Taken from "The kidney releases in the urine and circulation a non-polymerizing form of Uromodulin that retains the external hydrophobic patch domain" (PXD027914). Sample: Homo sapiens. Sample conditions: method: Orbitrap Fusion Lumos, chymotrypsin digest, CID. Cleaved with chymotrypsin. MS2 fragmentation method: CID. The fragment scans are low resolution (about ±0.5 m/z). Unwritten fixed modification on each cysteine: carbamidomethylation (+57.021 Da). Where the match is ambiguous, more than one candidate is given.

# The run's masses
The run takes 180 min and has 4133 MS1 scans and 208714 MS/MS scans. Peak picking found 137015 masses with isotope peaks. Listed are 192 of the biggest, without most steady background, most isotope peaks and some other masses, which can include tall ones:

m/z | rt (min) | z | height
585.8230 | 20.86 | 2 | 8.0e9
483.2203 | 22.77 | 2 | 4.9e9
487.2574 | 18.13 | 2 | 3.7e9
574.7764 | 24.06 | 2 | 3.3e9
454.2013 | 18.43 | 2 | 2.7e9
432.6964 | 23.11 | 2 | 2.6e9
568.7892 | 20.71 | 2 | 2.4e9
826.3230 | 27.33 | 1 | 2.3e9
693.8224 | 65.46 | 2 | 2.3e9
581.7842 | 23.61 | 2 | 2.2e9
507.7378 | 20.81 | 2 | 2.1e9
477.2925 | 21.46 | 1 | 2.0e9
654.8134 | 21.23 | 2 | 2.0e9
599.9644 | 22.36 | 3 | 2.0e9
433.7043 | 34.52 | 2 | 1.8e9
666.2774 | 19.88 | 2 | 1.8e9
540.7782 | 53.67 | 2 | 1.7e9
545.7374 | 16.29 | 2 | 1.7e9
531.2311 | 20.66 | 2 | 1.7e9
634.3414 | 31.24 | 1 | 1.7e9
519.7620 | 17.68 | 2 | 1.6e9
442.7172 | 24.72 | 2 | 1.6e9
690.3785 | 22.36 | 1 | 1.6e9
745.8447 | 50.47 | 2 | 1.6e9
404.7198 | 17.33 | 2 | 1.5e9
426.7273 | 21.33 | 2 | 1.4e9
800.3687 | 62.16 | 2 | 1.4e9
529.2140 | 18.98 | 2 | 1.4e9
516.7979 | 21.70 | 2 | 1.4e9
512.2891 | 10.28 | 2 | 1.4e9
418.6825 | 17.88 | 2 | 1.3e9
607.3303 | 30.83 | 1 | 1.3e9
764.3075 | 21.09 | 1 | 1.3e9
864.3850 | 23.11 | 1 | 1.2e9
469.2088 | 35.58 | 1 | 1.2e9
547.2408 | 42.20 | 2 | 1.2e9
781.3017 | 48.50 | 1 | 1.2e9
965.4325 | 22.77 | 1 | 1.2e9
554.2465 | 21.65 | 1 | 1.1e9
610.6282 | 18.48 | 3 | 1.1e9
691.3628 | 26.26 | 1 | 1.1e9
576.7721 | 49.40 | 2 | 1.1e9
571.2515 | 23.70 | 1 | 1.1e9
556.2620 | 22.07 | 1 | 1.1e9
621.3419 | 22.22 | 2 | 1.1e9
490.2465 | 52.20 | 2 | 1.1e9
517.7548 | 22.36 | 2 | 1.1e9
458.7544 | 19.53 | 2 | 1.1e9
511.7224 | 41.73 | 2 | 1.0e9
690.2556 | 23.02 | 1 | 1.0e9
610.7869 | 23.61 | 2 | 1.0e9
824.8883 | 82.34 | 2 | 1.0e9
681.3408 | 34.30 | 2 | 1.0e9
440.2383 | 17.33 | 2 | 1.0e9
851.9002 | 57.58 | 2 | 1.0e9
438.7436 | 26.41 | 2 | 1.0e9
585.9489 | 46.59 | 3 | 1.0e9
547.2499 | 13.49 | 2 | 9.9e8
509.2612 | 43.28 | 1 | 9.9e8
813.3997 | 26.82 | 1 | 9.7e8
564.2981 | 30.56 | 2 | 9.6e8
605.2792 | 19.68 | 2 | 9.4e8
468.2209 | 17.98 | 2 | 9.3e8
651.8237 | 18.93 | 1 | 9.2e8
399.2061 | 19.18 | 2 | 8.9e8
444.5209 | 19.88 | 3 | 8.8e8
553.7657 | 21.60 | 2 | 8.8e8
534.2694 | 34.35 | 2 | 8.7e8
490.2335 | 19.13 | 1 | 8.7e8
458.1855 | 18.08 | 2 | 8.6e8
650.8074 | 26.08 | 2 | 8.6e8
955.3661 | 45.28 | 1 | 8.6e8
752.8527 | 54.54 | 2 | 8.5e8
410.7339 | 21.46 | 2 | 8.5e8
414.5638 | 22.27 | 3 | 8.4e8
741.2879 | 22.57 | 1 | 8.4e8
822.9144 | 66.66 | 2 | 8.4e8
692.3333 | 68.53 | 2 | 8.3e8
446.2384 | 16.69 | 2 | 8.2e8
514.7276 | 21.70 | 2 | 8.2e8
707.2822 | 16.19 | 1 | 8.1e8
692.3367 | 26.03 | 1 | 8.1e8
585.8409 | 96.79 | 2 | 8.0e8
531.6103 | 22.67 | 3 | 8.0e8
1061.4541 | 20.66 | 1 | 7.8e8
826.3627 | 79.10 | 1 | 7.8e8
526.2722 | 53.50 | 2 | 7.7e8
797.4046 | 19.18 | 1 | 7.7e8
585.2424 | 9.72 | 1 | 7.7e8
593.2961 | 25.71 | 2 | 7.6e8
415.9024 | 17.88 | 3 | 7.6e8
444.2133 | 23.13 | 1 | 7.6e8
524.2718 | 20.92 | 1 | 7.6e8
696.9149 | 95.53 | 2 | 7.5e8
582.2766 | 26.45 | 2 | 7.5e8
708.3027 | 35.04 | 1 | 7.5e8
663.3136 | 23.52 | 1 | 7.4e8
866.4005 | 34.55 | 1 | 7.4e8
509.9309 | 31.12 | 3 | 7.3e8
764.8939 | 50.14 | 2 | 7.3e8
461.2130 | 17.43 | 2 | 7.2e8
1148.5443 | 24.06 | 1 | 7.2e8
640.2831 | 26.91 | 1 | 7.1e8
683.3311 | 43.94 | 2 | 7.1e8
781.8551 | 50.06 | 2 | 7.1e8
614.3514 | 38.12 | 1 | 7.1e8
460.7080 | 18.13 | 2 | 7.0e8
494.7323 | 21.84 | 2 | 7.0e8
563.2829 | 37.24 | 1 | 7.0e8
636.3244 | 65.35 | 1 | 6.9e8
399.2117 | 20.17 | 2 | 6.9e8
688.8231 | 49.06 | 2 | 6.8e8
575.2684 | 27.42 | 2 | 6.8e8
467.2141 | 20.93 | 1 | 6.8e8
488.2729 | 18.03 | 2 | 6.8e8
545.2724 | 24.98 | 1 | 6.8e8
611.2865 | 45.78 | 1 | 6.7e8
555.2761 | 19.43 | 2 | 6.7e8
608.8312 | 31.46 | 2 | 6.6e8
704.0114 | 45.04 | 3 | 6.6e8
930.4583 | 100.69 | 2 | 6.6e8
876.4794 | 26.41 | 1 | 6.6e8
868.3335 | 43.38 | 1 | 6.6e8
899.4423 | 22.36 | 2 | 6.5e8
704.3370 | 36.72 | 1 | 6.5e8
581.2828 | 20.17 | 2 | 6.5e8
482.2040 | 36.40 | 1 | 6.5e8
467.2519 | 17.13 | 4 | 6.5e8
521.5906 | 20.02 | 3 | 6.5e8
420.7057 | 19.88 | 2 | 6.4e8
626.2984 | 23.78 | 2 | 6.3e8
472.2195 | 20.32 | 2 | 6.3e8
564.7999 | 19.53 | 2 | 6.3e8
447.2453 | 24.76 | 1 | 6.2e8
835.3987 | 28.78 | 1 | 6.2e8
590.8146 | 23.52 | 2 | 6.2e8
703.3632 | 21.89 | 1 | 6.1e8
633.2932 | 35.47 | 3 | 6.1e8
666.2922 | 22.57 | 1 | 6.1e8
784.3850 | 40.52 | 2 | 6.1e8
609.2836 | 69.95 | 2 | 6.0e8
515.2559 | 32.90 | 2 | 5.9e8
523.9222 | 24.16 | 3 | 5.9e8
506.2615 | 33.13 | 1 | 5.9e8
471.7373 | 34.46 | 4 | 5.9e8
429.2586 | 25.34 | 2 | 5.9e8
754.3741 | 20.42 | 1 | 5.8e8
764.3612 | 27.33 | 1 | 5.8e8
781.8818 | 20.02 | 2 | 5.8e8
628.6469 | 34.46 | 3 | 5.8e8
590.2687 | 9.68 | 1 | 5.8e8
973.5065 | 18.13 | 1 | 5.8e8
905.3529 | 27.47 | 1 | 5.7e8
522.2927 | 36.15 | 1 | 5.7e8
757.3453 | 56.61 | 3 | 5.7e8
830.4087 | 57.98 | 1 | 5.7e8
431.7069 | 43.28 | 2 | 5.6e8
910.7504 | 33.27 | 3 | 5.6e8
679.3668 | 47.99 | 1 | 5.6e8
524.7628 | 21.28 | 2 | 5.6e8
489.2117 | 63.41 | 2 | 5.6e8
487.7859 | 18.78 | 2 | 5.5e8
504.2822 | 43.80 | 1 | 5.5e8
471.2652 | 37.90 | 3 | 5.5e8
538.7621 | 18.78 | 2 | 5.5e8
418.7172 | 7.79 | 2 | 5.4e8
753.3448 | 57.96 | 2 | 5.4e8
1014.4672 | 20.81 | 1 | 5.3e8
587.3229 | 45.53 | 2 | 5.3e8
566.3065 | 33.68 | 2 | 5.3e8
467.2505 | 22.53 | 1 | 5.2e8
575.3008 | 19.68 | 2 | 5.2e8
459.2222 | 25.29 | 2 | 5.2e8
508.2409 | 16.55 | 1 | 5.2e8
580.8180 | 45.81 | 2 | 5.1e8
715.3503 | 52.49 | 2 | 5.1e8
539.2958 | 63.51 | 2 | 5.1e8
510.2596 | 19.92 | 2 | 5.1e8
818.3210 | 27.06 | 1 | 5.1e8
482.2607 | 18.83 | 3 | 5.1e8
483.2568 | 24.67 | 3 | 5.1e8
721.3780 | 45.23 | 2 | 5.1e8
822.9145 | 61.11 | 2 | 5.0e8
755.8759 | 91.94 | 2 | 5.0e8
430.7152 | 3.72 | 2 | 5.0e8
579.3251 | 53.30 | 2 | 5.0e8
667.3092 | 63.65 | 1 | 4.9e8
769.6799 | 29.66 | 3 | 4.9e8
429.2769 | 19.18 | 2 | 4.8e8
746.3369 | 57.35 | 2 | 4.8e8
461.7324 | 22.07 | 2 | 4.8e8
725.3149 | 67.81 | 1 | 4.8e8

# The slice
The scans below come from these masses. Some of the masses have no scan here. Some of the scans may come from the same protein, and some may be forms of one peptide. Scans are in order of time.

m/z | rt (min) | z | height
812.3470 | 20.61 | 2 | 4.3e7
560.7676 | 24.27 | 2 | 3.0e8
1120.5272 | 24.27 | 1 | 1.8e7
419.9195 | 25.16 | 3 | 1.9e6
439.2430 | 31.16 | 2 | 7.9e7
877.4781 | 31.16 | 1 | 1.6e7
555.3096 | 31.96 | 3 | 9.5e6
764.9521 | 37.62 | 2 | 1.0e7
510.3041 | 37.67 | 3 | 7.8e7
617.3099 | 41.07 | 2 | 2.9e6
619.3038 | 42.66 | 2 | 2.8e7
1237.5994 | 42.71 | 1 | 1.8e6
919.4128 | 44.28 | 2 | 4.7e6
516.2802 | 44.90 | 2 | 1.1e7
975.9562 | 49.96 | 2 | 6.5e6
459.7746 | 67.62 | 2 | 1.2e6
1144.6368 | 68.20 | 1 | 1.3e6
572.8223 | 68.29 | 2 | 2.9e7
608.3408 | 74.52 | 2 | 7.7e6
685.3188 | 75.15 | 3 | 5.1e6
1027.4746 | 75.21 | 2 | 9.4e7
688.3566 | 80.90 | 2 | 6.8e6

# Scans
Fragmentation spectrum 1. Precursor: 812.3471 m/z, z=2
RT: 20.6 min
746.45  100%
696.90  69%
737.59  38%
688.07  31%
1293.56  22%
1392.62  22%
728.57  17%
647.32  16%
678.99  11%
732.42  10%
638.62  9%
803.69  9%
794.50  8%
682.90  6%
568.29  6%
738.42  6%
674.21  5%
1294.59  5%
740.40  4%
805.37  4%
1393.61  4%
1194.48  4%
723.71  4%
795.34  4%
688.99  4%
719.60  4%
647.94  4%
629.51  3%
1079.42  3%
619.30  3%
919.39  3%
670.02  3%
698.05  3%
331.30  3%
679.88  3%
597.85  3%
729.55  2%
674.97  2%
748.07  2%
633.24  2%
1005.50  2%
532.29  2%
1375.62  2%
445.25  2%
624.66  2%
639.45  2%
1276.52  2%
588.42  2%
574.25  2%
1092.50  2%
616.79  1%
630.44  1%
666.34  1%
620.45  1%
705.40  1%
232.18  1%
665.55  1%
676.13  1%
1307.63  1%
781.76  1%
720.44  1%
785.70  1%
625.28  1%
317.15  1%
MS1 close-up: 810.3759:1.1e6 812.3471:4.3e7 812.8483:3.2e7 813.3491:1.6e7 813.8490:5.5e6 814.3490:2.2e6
Sequence: CRQSSGENCDVVVN (almost certain)
Annotation: 232.18 y2 | 331.30 y3 | 532.29 b4 | 619.30 b5 | 620.45 b5 isotope | 647.32 b11++ | 688.07 b12-H2O++ | 696.90 b12++ | 705.40 y6 | 732.42 y13++ | 737.59 b13-H2O++ | 746.45 b13++ | 803.69 parent-H2O++ | 805.37 b7 | 919.39 b8 | 1005.50 y9 | 1079.42 b9 | 1194.48 b10 | 1293.56 b11 | 1294.59 b11 isotope | 1375.62 b12-NH3 | 1392.62 b12 | 1393.61 b12 isotope

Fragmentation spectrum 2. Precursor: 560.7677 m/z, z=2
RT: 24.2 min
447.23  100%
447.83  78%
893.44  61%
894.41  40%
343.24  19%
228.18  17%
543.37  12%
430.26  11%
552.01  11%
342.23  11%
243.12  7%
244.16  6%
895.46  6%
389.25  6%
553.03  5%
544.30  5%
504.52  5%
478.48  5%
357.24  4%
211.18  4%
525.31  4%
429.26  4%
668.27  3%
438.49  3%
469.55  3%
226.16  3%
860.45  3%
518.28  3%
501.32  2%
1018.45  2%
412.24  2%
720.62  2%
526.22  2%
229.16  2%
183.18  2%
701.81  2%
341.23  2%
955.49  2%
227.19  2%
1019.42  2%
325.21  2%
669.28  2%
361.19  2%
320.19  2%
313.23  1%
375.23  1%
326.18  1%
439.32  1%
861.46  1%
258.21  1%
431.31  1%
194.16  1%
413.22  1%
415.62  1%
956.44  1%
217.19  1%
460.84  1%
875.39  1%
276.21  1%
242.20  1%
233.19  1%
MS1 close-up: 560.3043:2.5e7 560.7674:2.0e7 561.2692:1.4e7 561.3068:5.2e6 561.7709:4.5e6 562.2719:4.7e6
Sequence: LNPQDKDGSF (almost certain)
Annotation: 211.18 b2-NH3 | 228.18 b2 | 447.23 y8++ | 504.52 y9++ | 552.01 parent-H2O++ | 668.27 y6 | 669.28 y6 isotope | 893.44 y8 | 894.41 y8 isotope

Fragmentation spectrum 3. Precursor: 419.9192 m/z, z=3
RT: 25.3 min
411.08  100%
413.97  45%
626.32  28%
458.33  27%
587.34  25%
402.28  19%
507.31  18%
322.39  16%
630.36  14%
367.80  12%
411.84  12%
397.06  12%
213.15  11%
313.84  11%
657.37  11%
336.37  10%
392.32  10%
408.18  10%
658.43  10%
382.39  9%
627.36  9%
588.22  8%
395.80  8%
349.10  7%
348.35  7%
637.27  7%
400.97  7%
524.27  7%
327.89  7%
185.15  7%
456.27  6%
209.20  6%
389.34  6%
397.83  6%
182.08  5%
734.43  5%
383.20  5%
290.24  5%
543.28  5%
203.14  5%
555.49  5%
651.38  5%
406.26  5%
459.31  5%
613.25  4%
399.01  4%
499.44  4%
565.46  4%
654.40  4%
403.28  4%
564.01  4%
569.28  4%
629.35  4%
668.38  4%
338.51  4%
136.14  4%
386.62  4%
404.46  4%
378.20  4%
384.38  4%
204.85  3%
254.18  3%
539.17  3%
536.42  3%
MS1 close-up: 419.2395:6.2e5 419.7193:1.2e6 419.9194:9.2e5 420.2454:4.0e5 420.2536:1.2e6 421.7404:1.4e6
Sequence: KRAPAFEGRIL (almost certain)
Annotation: 336.37 b6++ | 367.80 y6++ | 413.97 parent-H2O+++ | 458.33 y4 | 459.31 y4 isotope | 507.31 b9++ | 524.27 b5 | 565.46 y10++ | 587.34 y5 | 588.22 y5 isotope | 734.43 y6

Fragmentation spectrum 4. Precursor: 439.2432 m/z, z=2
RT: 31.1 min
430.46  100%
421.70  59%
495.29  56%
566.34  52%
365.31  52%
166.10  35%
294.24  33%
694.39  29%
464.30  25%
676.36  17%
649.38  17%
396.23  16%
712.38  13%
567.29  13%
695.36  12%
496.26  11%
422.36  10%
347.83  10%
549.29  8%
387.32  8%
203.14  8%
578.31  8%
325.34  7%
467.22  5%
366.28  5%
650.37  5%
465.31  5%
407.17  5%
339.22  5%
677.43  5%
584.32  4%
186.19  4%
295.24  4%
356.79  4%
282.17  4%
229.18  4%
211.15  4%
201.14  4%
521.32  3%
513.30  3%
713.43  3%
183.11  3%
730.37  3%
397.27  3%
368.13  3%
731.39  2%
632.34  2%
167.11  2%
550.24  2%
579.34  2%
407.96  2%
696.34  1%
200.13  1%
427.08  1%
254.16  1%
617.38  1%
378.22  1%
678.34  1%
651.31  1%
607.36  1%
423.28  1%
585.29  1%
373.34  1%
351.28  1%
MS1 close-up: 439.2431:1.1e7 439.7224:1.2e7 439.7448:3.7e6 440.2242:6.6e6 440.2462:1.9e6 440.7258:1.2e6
Sequence: EVANVAKF (almost certain)
Annotation: 166.10 y1 | 201.14 a2 | 211.15 b2-H2O | 229.18 b2 | 282.17 b3-H2O | 294.24 y2 | 325.34 y6++ | 365.31 y3 | 366.28 y3 isotope | 396.23 b4-H2O | 430.46 parent-H2O++ | 464.30 y4 | 465.31 y4 isotope | 495.29 b5-H2O | 513.30 b5 | 566.34 b6-H2O | 578.31 y5 | 579.34 y5 isotope | 584.32 b6 | 585.29 b6 isotope | 632.34 y6-NH3 | 649.38 y6 | 650.37 y6 isotope | 694.39 b7-H2O | 712.38 b7 | 713.43 b7 isotope

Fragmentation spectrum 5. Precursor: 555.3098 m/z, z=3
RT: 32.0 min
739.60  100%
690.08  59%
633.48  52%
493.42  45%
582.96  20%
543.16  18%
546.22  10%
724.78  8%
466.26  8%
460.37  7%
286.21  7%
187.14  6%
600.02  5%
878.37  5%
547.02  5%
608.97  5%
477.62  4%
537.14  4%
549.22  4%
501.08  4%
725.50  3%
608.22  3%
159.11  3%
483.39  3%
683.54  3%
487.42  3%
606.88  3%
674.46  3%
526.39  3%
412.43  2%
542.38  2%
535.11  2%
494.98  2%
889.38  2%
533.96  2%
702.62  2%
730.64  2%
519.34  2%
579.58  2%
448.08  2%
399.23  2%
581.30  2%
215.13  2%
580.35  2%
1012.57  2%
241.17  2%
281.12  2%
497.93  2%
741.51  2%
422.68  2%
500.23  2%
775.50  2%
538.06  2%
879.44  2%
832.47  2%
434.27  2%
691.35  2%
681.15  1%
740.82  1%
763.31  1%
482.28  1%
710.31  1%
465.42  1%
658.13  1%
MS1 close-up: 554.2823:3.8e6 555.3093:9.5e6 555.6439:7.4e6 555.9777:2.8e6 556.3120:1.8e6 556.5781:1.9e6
Sequence: SVVITGLRKEDAGRY (almost certain)
Annotation: 159.11 a2 | 187.14 b2 | 286.21 b3 | 399.23 b4 | 466.26 y4 | 493.42 y13+++ | 542.38 b10++ | 546.22 y9-NH3++ | 582.96 y10++ | 600.02 b11++ | 633.48 y11++ | 690.08 y12++ | 739.60 y13++

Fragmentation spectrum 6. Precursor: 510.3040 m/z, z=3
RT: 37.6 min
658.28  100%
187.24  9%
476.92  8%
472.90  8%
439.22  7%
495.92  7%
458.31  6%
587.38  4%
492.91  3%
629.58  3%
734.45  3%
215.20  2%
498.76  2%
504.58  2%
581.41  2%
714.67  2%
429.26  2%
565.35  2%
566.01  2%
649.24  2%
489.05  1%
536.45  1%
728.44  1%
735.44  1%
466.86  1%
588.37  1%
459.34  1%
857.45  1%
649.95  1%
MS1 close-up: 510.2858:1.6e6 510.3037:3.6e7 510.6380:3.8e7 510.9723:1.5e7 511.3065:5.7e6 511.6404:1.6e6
Relative to scan 3, this peptide measures about 271.15 Da heavier. Recurring here: scan 3's y4, y5 and y6.
Sequence: TLGKRAPAFEGRIL (almost certain)
Annotation: 187.24 a2 | 215.20 b2 | 439.22 y12+++ | 458.31 y4 | 459.34 y4 isotope | 476.92 y13+++ | 504.58 parent-H2O+++ | 587.38 y5 | 588.37 y5 isotope | 629.58 y11++ | 658.28 y12++ | 734.45 y6 | 735.44 y6 isotope

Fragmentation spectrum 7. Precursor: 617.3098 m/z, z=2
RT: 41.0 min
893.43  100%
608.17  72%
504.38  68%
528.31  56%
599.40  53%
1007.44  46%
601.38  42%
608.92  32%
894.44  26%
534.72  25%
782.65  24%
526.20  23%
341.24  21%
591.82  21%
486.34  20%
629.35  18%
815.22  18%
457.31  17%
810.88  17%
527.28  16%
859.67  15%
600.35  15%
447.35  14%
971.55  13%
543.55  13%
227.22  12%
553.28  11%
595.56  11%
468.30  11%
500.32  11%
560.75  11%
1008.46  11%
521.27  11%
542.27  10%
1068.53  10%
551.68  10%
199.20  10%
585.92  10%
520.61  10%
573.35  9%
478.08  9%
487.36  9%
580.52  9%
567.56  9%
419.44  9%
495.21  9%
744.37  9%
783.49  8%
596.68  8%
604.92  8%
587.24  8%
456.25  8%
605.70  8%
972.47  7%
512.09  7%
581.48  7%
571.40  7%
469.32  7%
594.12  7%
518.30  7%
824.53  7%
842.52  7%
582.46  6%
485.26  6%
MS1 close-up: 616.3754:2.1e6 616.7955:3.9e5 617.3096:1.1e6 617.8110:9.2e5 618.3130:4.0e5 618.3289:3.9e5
Relative to scan 2, the neutral mass is about 113.08 Da heavier. Recurring here: that scan's y8, y8++ and y9++. Shifted by that mass: scan 2's b2 to 341.24 (b3 here).
Sequence: LLNPQDKDGSF (almost certain)
Annotation: 199.20 a2 | 227.22 b2 | 341.24 b3 | 447.35 y8++ | 504.38 y9++ | 553.28 y5 | 560.75 y10++ | 608.17 parent-H2O++ | 893.43 y8 | 894.44 y8 isotope | 1007.44 y9 | 1008.46 y9 isotope | 1068.53 b10

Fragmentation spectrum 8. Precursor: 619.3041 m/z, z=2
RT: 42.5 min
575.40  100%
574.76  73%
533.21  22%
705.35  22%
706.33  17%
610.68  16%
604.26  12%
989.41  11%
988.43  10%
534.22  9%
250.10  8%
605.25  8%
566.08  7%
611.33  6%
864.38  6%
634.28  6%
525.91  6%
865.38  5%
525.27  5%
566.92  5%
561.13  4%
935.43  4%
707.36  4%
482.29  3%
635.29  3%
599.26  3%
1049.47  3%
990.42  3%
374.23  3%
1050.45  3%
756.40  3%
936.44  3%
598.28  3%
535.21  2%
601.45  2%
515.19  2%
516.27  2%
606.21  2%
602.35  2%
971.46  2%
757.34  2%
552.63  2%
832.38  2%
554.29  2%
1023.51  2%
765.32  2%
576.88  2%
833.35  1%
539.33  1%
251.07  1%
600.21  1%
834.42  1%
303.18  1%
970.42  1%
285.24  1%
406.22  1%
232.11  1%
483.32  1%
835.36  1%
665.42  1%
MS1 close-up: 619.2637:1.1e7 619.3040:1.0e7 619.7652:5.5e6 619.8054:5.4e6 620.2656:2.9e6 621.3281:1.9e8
Sequence: HCALGPEVANVA (almost certain)
Annotation: 374.23 y4 | 482.29 b4 | 483.32 b4 isotope | 574.76 b11++ | 756.40 y8 | 757.34 y8 isotope | 864.38 b8 | 935.43 b9 | 936.44 b9 isotope | 1049.47 b10

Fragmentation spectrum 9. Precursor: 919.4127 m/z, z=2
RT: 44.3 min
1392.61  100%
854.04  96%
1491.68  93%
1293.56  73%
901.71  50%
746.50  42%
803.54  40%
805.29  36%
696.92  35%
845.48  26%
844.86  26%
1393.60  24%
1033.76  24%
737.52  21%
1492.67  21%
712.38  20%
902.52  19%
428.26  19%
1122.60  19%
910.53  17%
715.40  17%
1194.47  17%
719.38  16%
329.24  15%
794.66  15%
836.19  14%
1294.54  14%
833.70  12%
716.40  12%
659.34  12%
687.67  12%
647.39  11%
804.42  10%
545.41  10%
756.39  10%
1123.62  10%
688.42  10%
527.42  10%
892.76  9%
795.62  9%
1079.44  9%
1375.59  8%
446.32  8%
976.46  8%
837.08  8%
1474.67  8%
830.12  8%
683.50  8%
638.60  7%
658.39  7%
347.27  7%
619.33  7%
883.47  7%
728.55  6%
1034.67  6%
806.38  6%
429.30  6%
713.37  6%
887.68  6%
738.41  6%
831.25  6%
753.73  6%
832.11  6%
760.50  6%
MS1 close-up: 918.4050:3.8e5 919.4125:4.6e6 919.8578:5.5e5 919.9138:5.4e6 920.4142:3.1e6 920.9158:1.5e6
Relative to scan 1, this peptide measures about 214.13 Da heavier. The peaks in common include that scan's b7, b9, b10, b11, b11++, b12, b12++ and b13++. Moved by the same mass: scan 1's y2 to 446.32 (y4 here), y3 to 545.41 (y5 here).
Sequence: CRQSSGENCDVVVNTL (almost certain)
Annotation: 329.24 y3-H2O | 347.27 y3 | 428.26 b3-NH3 or y4-H2O | 446.32 y4 | 527.42 y5-H2O | 545.41 y5 | 619.33 b5 | 647.39 b11++ | 658.39 b6-H2O | 659.34 b6-NH3 | 696.92 b12++ | 746.50 b13++ | 803.54 b14++ | 805.29 b7 | 806.38 b7 isotope | 854.04 b15++ | 910.53 parent-H2O++ | 1079.44 b9 | 1194.47 b10 | 1293.56 b11 | 1294.54 b11 isotope | 1375.59 b12-NH3 | 1392.61 b12 | 1474.67 b13-NH3 | 1491.68 b13 | 1492.67 b13 isotope

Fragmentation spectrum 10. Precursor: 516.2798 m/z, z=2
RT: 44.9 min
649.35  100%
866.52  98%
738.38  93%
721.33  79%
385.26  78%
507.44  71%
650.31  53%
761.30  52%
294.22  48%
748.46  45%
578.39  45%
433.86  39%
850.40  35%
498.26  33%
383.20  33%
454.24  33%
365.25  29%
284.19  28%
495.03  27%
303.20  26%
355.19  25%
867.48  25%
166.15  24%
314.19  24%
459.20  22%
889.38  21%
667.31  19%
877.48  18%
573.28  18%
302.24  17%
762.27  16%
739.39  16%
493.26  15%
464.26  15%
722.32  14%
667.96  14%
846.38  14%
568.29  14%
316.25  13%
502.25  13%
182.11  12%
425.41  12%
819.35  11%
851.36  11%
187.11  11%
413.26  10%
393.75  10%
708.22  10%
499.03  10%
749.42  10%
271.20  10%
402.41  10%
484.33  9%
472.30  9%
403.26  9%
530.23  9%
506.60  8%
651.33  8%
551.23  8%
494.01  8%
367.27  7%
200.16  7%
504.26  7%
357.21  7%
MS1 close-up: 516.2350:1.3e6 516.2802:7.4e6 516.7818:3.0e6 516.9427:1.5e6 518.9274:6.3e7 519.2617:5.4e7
Relative to scan 4, this peptide measures about 154.07 Da heavier. Shared peaks include scan 4's y1, y2, y4, y5 and y6. Shifted by that mass: that scan's b2 to 383.20 (b4 here), b5 to 667.31 (b7 here), b6 to 738.38 (b8 here), b7 to 866.52 (b9 here).
Sequence: GPEVANVAKF (almost certain)
Annotation: 166.15 y1 | 284.19 b3 | 294.22 y2 | 355.19 a4 | 365.25 y3 or b4-H2O | 383.20 b4 | 433.86 b9++ | 454.24 b5 | 464.26 y4 | 507.44 parent-H2O++ | 568.29 b6 | 578.39 y5 | 649.35 y6 | 650.31 y6 isotope | 667.31 b7 | 738.38 b8 | 739.39 b8 isotope | 748.46 y7 | 749.42 y7 isotope | 866.52 b9 | 867.48 b9 isotope | 877.48 y8

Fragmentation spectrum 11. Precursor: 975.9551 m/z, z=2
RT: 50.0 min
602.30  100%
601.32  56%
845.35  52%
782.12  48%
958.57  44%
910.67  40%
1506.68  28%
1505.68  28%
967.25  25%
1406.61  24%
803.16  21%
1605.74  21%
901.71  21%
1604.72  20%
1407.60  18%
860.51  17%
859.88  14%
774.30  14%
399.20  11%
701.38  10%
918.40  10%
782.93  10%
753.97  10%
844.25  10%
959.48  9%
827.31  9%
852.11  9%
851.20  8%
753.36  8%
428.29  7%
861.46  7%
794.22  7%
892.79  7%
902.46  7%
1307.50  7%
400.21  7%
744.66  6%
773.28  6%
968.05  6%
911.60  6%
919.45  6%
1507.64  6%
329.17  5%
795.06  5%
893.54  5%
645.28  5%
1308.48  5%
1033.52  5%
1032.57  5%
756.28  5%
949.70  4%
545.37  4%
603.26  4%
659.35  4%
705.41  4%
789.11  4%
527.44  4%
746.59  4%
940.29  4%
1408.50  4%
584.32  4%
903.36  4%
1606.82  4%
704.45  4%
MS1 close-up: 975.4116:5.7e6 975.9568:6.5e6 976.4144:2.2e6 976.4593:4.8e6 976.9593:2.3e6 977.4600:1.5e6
Compared with scan 9, the neutral mass is about 113.08 Da heavier. The peaks in common include scan 9's y5. Moved by the same mass, divided by the ion's charge: scan 9's b7 to 918.40 (b8 here), b10 to 1307.50 (b11 here), b11 to 1406.61 (b12 here), b12 to 1505.68 (b13 here), b12++ to 753.36 (b13++ here).
Sequence: LCRQSSGENCDVVVNTL (almost certain)
Annotation: 329.17 y3-H2O | 428.29 y4-H2O | 527.44 y5-H2O | 545.37 y5 | 645.28 b5 | 704.45 a6 | 753.36 b13++ | 803.16 b14++ | 859.88 b15++ | 902.46 y8-NH3 | 903.36 y8-NH3 isotope | 910.67 b16++ or y16-H2O++ | 918.40 b8 | 967.25 parent-H2O++ | 1032.57 b9 | 1033.52 y9 | 1307.50 b11 | 1308.48 b11 isotope | 1406.61 b12 | 1407.60 b12 isotope | 1505.68 b13 | 1506.68 b13 isotope | 1604.72 b14 | 1605.74 b14 isotope

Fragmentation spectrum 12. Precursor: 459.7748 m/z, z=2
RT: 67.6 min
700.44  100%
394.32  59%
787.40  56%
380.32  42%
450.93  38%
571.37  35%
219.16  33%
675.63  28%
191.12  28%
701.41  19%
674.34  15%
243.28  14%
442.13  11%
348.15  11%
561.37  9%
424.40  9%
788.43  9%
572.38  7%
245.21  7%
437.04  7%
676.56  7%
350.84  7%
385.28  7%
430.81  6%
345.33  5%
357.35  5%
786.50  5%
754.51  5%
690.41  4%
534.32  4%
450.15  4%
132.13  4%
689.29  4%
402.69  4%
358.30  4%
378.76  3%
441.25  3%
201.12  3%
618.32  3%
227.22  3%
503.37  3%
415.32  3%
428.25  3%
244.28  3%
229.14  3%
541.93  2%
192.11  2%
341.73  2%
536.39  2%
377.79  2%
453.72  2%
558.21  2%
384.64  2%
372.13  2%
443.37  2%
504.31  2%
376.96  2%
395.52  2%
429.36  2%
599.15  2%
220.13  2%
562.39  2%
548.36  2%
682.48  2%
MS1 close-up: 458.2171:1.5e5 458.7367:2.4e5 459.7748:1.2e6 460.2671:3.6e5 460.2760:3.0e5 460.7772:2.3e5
Sequence: AFEGRILL (almost certain)
Annotation: 132.13 y1 | 191.12 a2 | 201.12 b2-H2O | 219.16 b2 | 227.22 y2-H2O | 245.21 y2 | 348.15 b3 | 358.30 y3 | 394.32 b7++ | 424.40 y7++ | 450.93 parent-H2O++ | 561.37 b5 | 562.39 b5 isotope | 571.37 y5 | 572.38 y5 isotope | 674.34 b6 | 700.44 y6 | 701.41 y6 isotope | 787.40 b7 | 788.43 b7 isotope

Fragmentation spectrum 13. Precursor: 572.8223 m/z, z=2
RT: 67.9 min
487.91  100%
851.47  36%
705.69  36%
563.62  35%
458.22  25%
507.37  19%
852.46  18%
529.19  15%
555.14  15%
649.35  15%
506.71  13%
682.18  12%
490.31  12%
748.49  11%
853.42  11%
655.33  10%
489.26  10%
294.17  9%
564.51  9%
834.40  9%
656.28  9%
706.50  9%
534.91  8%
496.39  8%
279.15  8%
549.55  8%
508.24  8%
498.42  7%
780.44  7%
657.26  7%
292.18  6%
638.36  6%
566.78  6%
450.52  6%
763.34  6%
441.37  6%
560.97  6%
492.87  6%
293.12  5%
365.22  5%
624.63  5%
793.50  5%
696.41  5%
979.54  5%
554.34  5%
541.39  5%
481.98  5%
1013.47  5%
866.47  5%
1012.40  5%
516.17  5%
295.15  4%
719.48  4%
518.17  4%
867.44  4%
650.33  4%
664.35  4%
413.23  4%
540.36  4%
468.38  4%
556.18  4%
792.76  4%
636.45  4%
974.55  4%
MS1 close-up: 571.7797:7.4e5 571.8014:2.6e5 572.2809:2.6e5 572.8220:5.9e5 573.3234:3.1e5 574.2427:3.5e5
Compared with scan 10, the neutral mass is about 113.09 Da heavier. Recurring here: that scan's y2, y6 and y7. Shifted by that mass, divided by the ion's charge: that scan's b4 to 496.39 (b5 here), b7 to 780.44 (b8 here), b8 to 851.47 (b9 here), b9 to 979.54 (b10 here), b9++ to 490.31 (b10++ here).
Sequence: LGPEVANVAKF (almost certain)
Annotation: 294.17 y2 | 365.22 y3 | 487.91 y9++ | 490.31 b10++ | 496.39 b5 | 507.37 y10-H2O++ | 563.62 parent-H2O++ | 649.35 y6 | 650.33 y6 isotope | 664.35 b7-NH3 | 748.49 y7 | 763.34 b8-NH3 | 780.44 b8 | 834.40 b9-NH3 | 851.47 b9 | 852.46 b9 isotope | 974.55 y9 | 979.54 b10 | 1013.47 y10-H2O

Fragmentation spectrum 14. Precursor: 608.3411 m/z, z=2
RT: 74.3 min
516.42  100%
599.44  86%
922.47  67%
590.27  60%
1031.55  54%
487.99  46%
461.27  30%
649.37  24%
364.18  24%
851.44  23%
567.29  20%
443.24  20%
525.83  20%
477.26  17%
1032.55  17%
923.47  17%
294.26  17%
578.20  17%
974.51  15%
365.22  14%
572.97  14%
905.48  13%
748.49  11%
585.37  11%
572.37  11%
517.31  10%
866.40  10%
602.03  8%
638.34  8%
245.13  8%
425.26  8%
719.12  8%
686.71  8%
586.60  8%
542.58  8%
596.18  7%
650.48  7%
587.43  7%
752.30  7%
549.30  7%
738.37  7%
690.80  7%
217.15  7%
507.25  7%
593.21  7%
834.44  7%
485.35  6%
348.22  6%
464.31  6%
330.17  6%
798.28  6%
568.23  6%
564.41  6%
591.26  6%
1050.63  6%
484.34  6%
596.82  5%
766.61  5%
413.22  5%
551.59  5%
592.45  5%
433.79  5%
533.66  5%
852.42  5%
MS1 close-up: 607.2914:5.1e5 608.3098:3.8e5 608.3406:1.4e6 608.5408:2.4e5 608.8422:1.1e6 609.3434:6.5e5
Compared with scan 13, the neutral mass is about 71.04 Da heavier. Shared peaks include that scan's y2, y3, y6, y7, y9 and y9++. Moved by the same mass, divided by the ion's charge: scan 13's b5 to 567.29 (b6 here), b8 to 851.44 (b9 here), b9 to 922.47 (b10 here), b10 to 1050.63 (b11 here), b10++ to 525.83 (b11++ here).
Sequence: ALGPEVANVAKF (almost certain)
Annotation: 294.26 y2 | 348.22 y3-NH3 | 365.22 y3 | 464.31 y4 | 487.99 y9++ | 516.42 y10++ | 525.83 b11++ | 549.30 b6-H2O | 567.29 b6 | 568.23 b6 isotope | 572.97 y11++ | 578.20 y5 | 599.44 parent-H2O++ | 638.34 b7 | 649.37 y6 | 650.48 y6 isotope | 748.49 y7 | 752.30 b8 | 834.44 b9-NH3 | 851.44 b9 | 852.42 b9 isotope | 905.48 b10-NH3 | 922.47 b10 | 923.47 b10 isotope | 974.51 y9 | 1031.55 y10 | 1050.63 b11

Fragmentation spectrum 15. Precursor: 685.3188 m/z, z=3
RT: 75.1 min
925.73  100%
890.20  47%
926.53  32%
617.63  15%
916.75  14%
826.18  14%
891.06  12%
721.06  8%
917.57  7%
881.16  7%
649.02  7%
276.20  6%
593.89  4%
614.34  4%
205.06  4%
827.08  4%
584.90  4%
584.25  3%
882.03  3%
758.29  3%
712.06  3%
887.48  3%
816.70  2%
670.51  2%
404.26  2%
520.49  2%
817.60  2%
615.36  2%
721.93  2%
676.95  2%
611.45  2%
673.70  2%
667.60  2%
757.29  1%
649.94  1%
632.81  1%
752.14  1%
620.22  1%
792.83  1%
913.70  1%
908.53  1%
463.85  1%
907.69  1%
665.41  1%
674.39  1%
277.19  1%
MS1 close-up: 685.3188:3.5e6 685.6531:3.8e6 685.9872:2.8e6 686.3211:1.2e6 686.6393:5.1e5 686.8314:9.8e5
Sequence: LCGAHSDGQLQEGSPIQAW (almost certain)
Annotation: 205.06 y1 | 276.20 y2 | 404.26 y3 | 520.49 b10++ | 584.25 b11++ | 614.34 y5 | 615.36 y5 isotope | 649.02 b12++ | 721.06 b14++ | 758.29 y7 | 826.18 b16++ | 887.48 y8 | 890.20 b17++ | 916.75 b18-H2O++ | 925.73 b18++

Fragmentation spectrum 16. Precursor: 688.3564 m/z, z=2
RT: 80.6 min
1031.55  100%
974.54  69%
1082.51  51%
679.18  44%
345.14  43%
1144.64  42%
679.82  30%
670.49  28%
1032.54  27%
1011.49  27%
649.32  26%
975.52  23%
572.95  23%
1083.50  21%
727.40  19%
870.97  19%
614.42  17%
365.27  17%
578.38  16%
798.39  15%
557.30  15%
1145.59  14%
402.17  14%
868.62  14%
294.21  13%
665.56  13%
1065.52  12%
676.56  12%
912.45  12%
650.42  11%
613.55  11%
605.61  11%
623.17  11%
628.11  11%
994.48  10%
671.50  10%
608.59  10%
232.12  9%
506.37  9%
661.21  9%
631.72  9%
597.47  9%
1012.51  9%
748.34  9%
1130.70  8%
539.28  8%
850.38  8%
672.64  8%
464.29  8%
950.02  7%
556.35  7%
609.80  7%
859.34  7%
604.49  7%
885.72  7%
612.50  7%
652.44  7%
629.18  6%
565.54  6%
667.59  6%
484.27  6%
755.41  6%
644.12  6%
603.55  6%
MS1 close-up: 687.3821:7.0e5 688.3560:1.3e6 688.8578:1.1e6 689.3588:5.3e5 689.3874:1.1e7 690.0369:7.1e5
Compared with scan 14, this peptide measures about 160.03 Da heavier. The peaks in common include that scan's y3, y4, y5, y6, y7, y9, y10 and y11++. Shifted by that mass: scan 14's b6 to 727.40 (b7 here), b7 to 798.39 (b8 here), b8 to 912.45 (b9 here), b9 to 1011.49 (b10 here), b10 to 1082.51 (b11 here).
Sequence: CALGPEVANVAKF (almost certain)
Annotation: 232.12 b2 | 294.21 y2 | 345.14 b3 | 365.27 y3 | 402.17 b4 | 464.29 y4 | 572.95 y11++ | 578.38 y5 | 608.59 y12++ | 649.32 y6 | 650.42 y6 isotope | 679.18 parent-H2O++ | 727.40 b7 | 748.34 y7 | 798.39 b8 | 859.34 y8-H2O | 912.45 b9 | 974.54 y9 | 975.52 y9 isotope | 994.48 b10-NH3 | 1011.49 b10 | 1012.51 b10 isotope | 1031.55 y10 | 1032.54 y10 isotope | 1065.52 b11-NH3 | 1082.51 b11 | 1083.50 b11 isotope | 1144.64 y11 | 1145.59 y11 isotope

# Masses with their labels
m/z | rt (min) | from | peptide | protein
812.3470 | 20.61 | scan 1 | CRQSSGENCDVVVN | PIGR
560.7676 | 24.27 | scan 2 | LNPQDKDGSF | PIGR
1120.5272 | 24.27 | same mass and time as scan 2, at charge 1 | LNPQDKDGSF | PIGR
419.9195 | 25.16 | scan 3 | KRAPAFEGRIL | PIGR
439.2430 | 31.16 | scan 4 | EVANVAKF | PIGR
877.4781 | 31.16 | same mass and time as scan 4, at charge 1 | EVANVAKF | PIGR
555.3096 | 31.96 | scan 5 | SVVITGLRKEDAGRY | PIGR
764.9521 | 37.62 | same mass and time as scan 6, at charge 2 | TLGKRAPAFEGRIL | PIGR
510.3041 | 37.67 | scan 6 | TLGKRAPAFEGRIL | PIGR
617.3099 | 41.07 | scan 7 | LLNPQDKDGSF | PIGR
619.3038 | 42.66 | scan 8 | HCALGPEVANVA | PIGR
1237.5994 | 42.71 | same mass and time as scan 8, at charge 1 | HCALGPEVANVA | PIGR
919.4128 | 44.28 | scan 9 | CRQSSGENCDVVVNTL | PIGR
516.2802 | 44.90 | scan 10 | GPEVANVAKF | PIGR
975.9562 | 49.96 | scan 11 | LCRQSSGENCDVVVNTL | PIGR
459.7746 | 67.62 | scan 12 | AFEGRILL | PIGR
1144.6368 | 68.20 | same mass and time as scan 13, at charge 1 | LGPEVANVAKF | PIGR
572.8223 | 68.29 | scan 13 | LGPEVANVAKF | PIGR
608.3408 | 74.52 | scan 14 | ALGPEVANVAKF | PIGR
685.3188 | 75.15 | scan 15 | LCGAHSDGQLQEGSPIQAW | PIGR
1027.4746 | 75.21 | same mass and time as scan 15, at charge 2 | LCGAHSDGQLQEGSPIQAW | PIGR
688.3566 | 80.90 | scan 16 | CALGPEVANVAKF | PIGR

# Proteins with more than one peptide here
- Scans 1, 2, 3, 4, 5, 6, 7, 8, 9, 10, 11, 12, 13, 14, 15 and 16: 16 peptides of Polymeric immunoglobulin receptor (PIGR, P01833). These scans cover residues 256-342 of its 764 residues.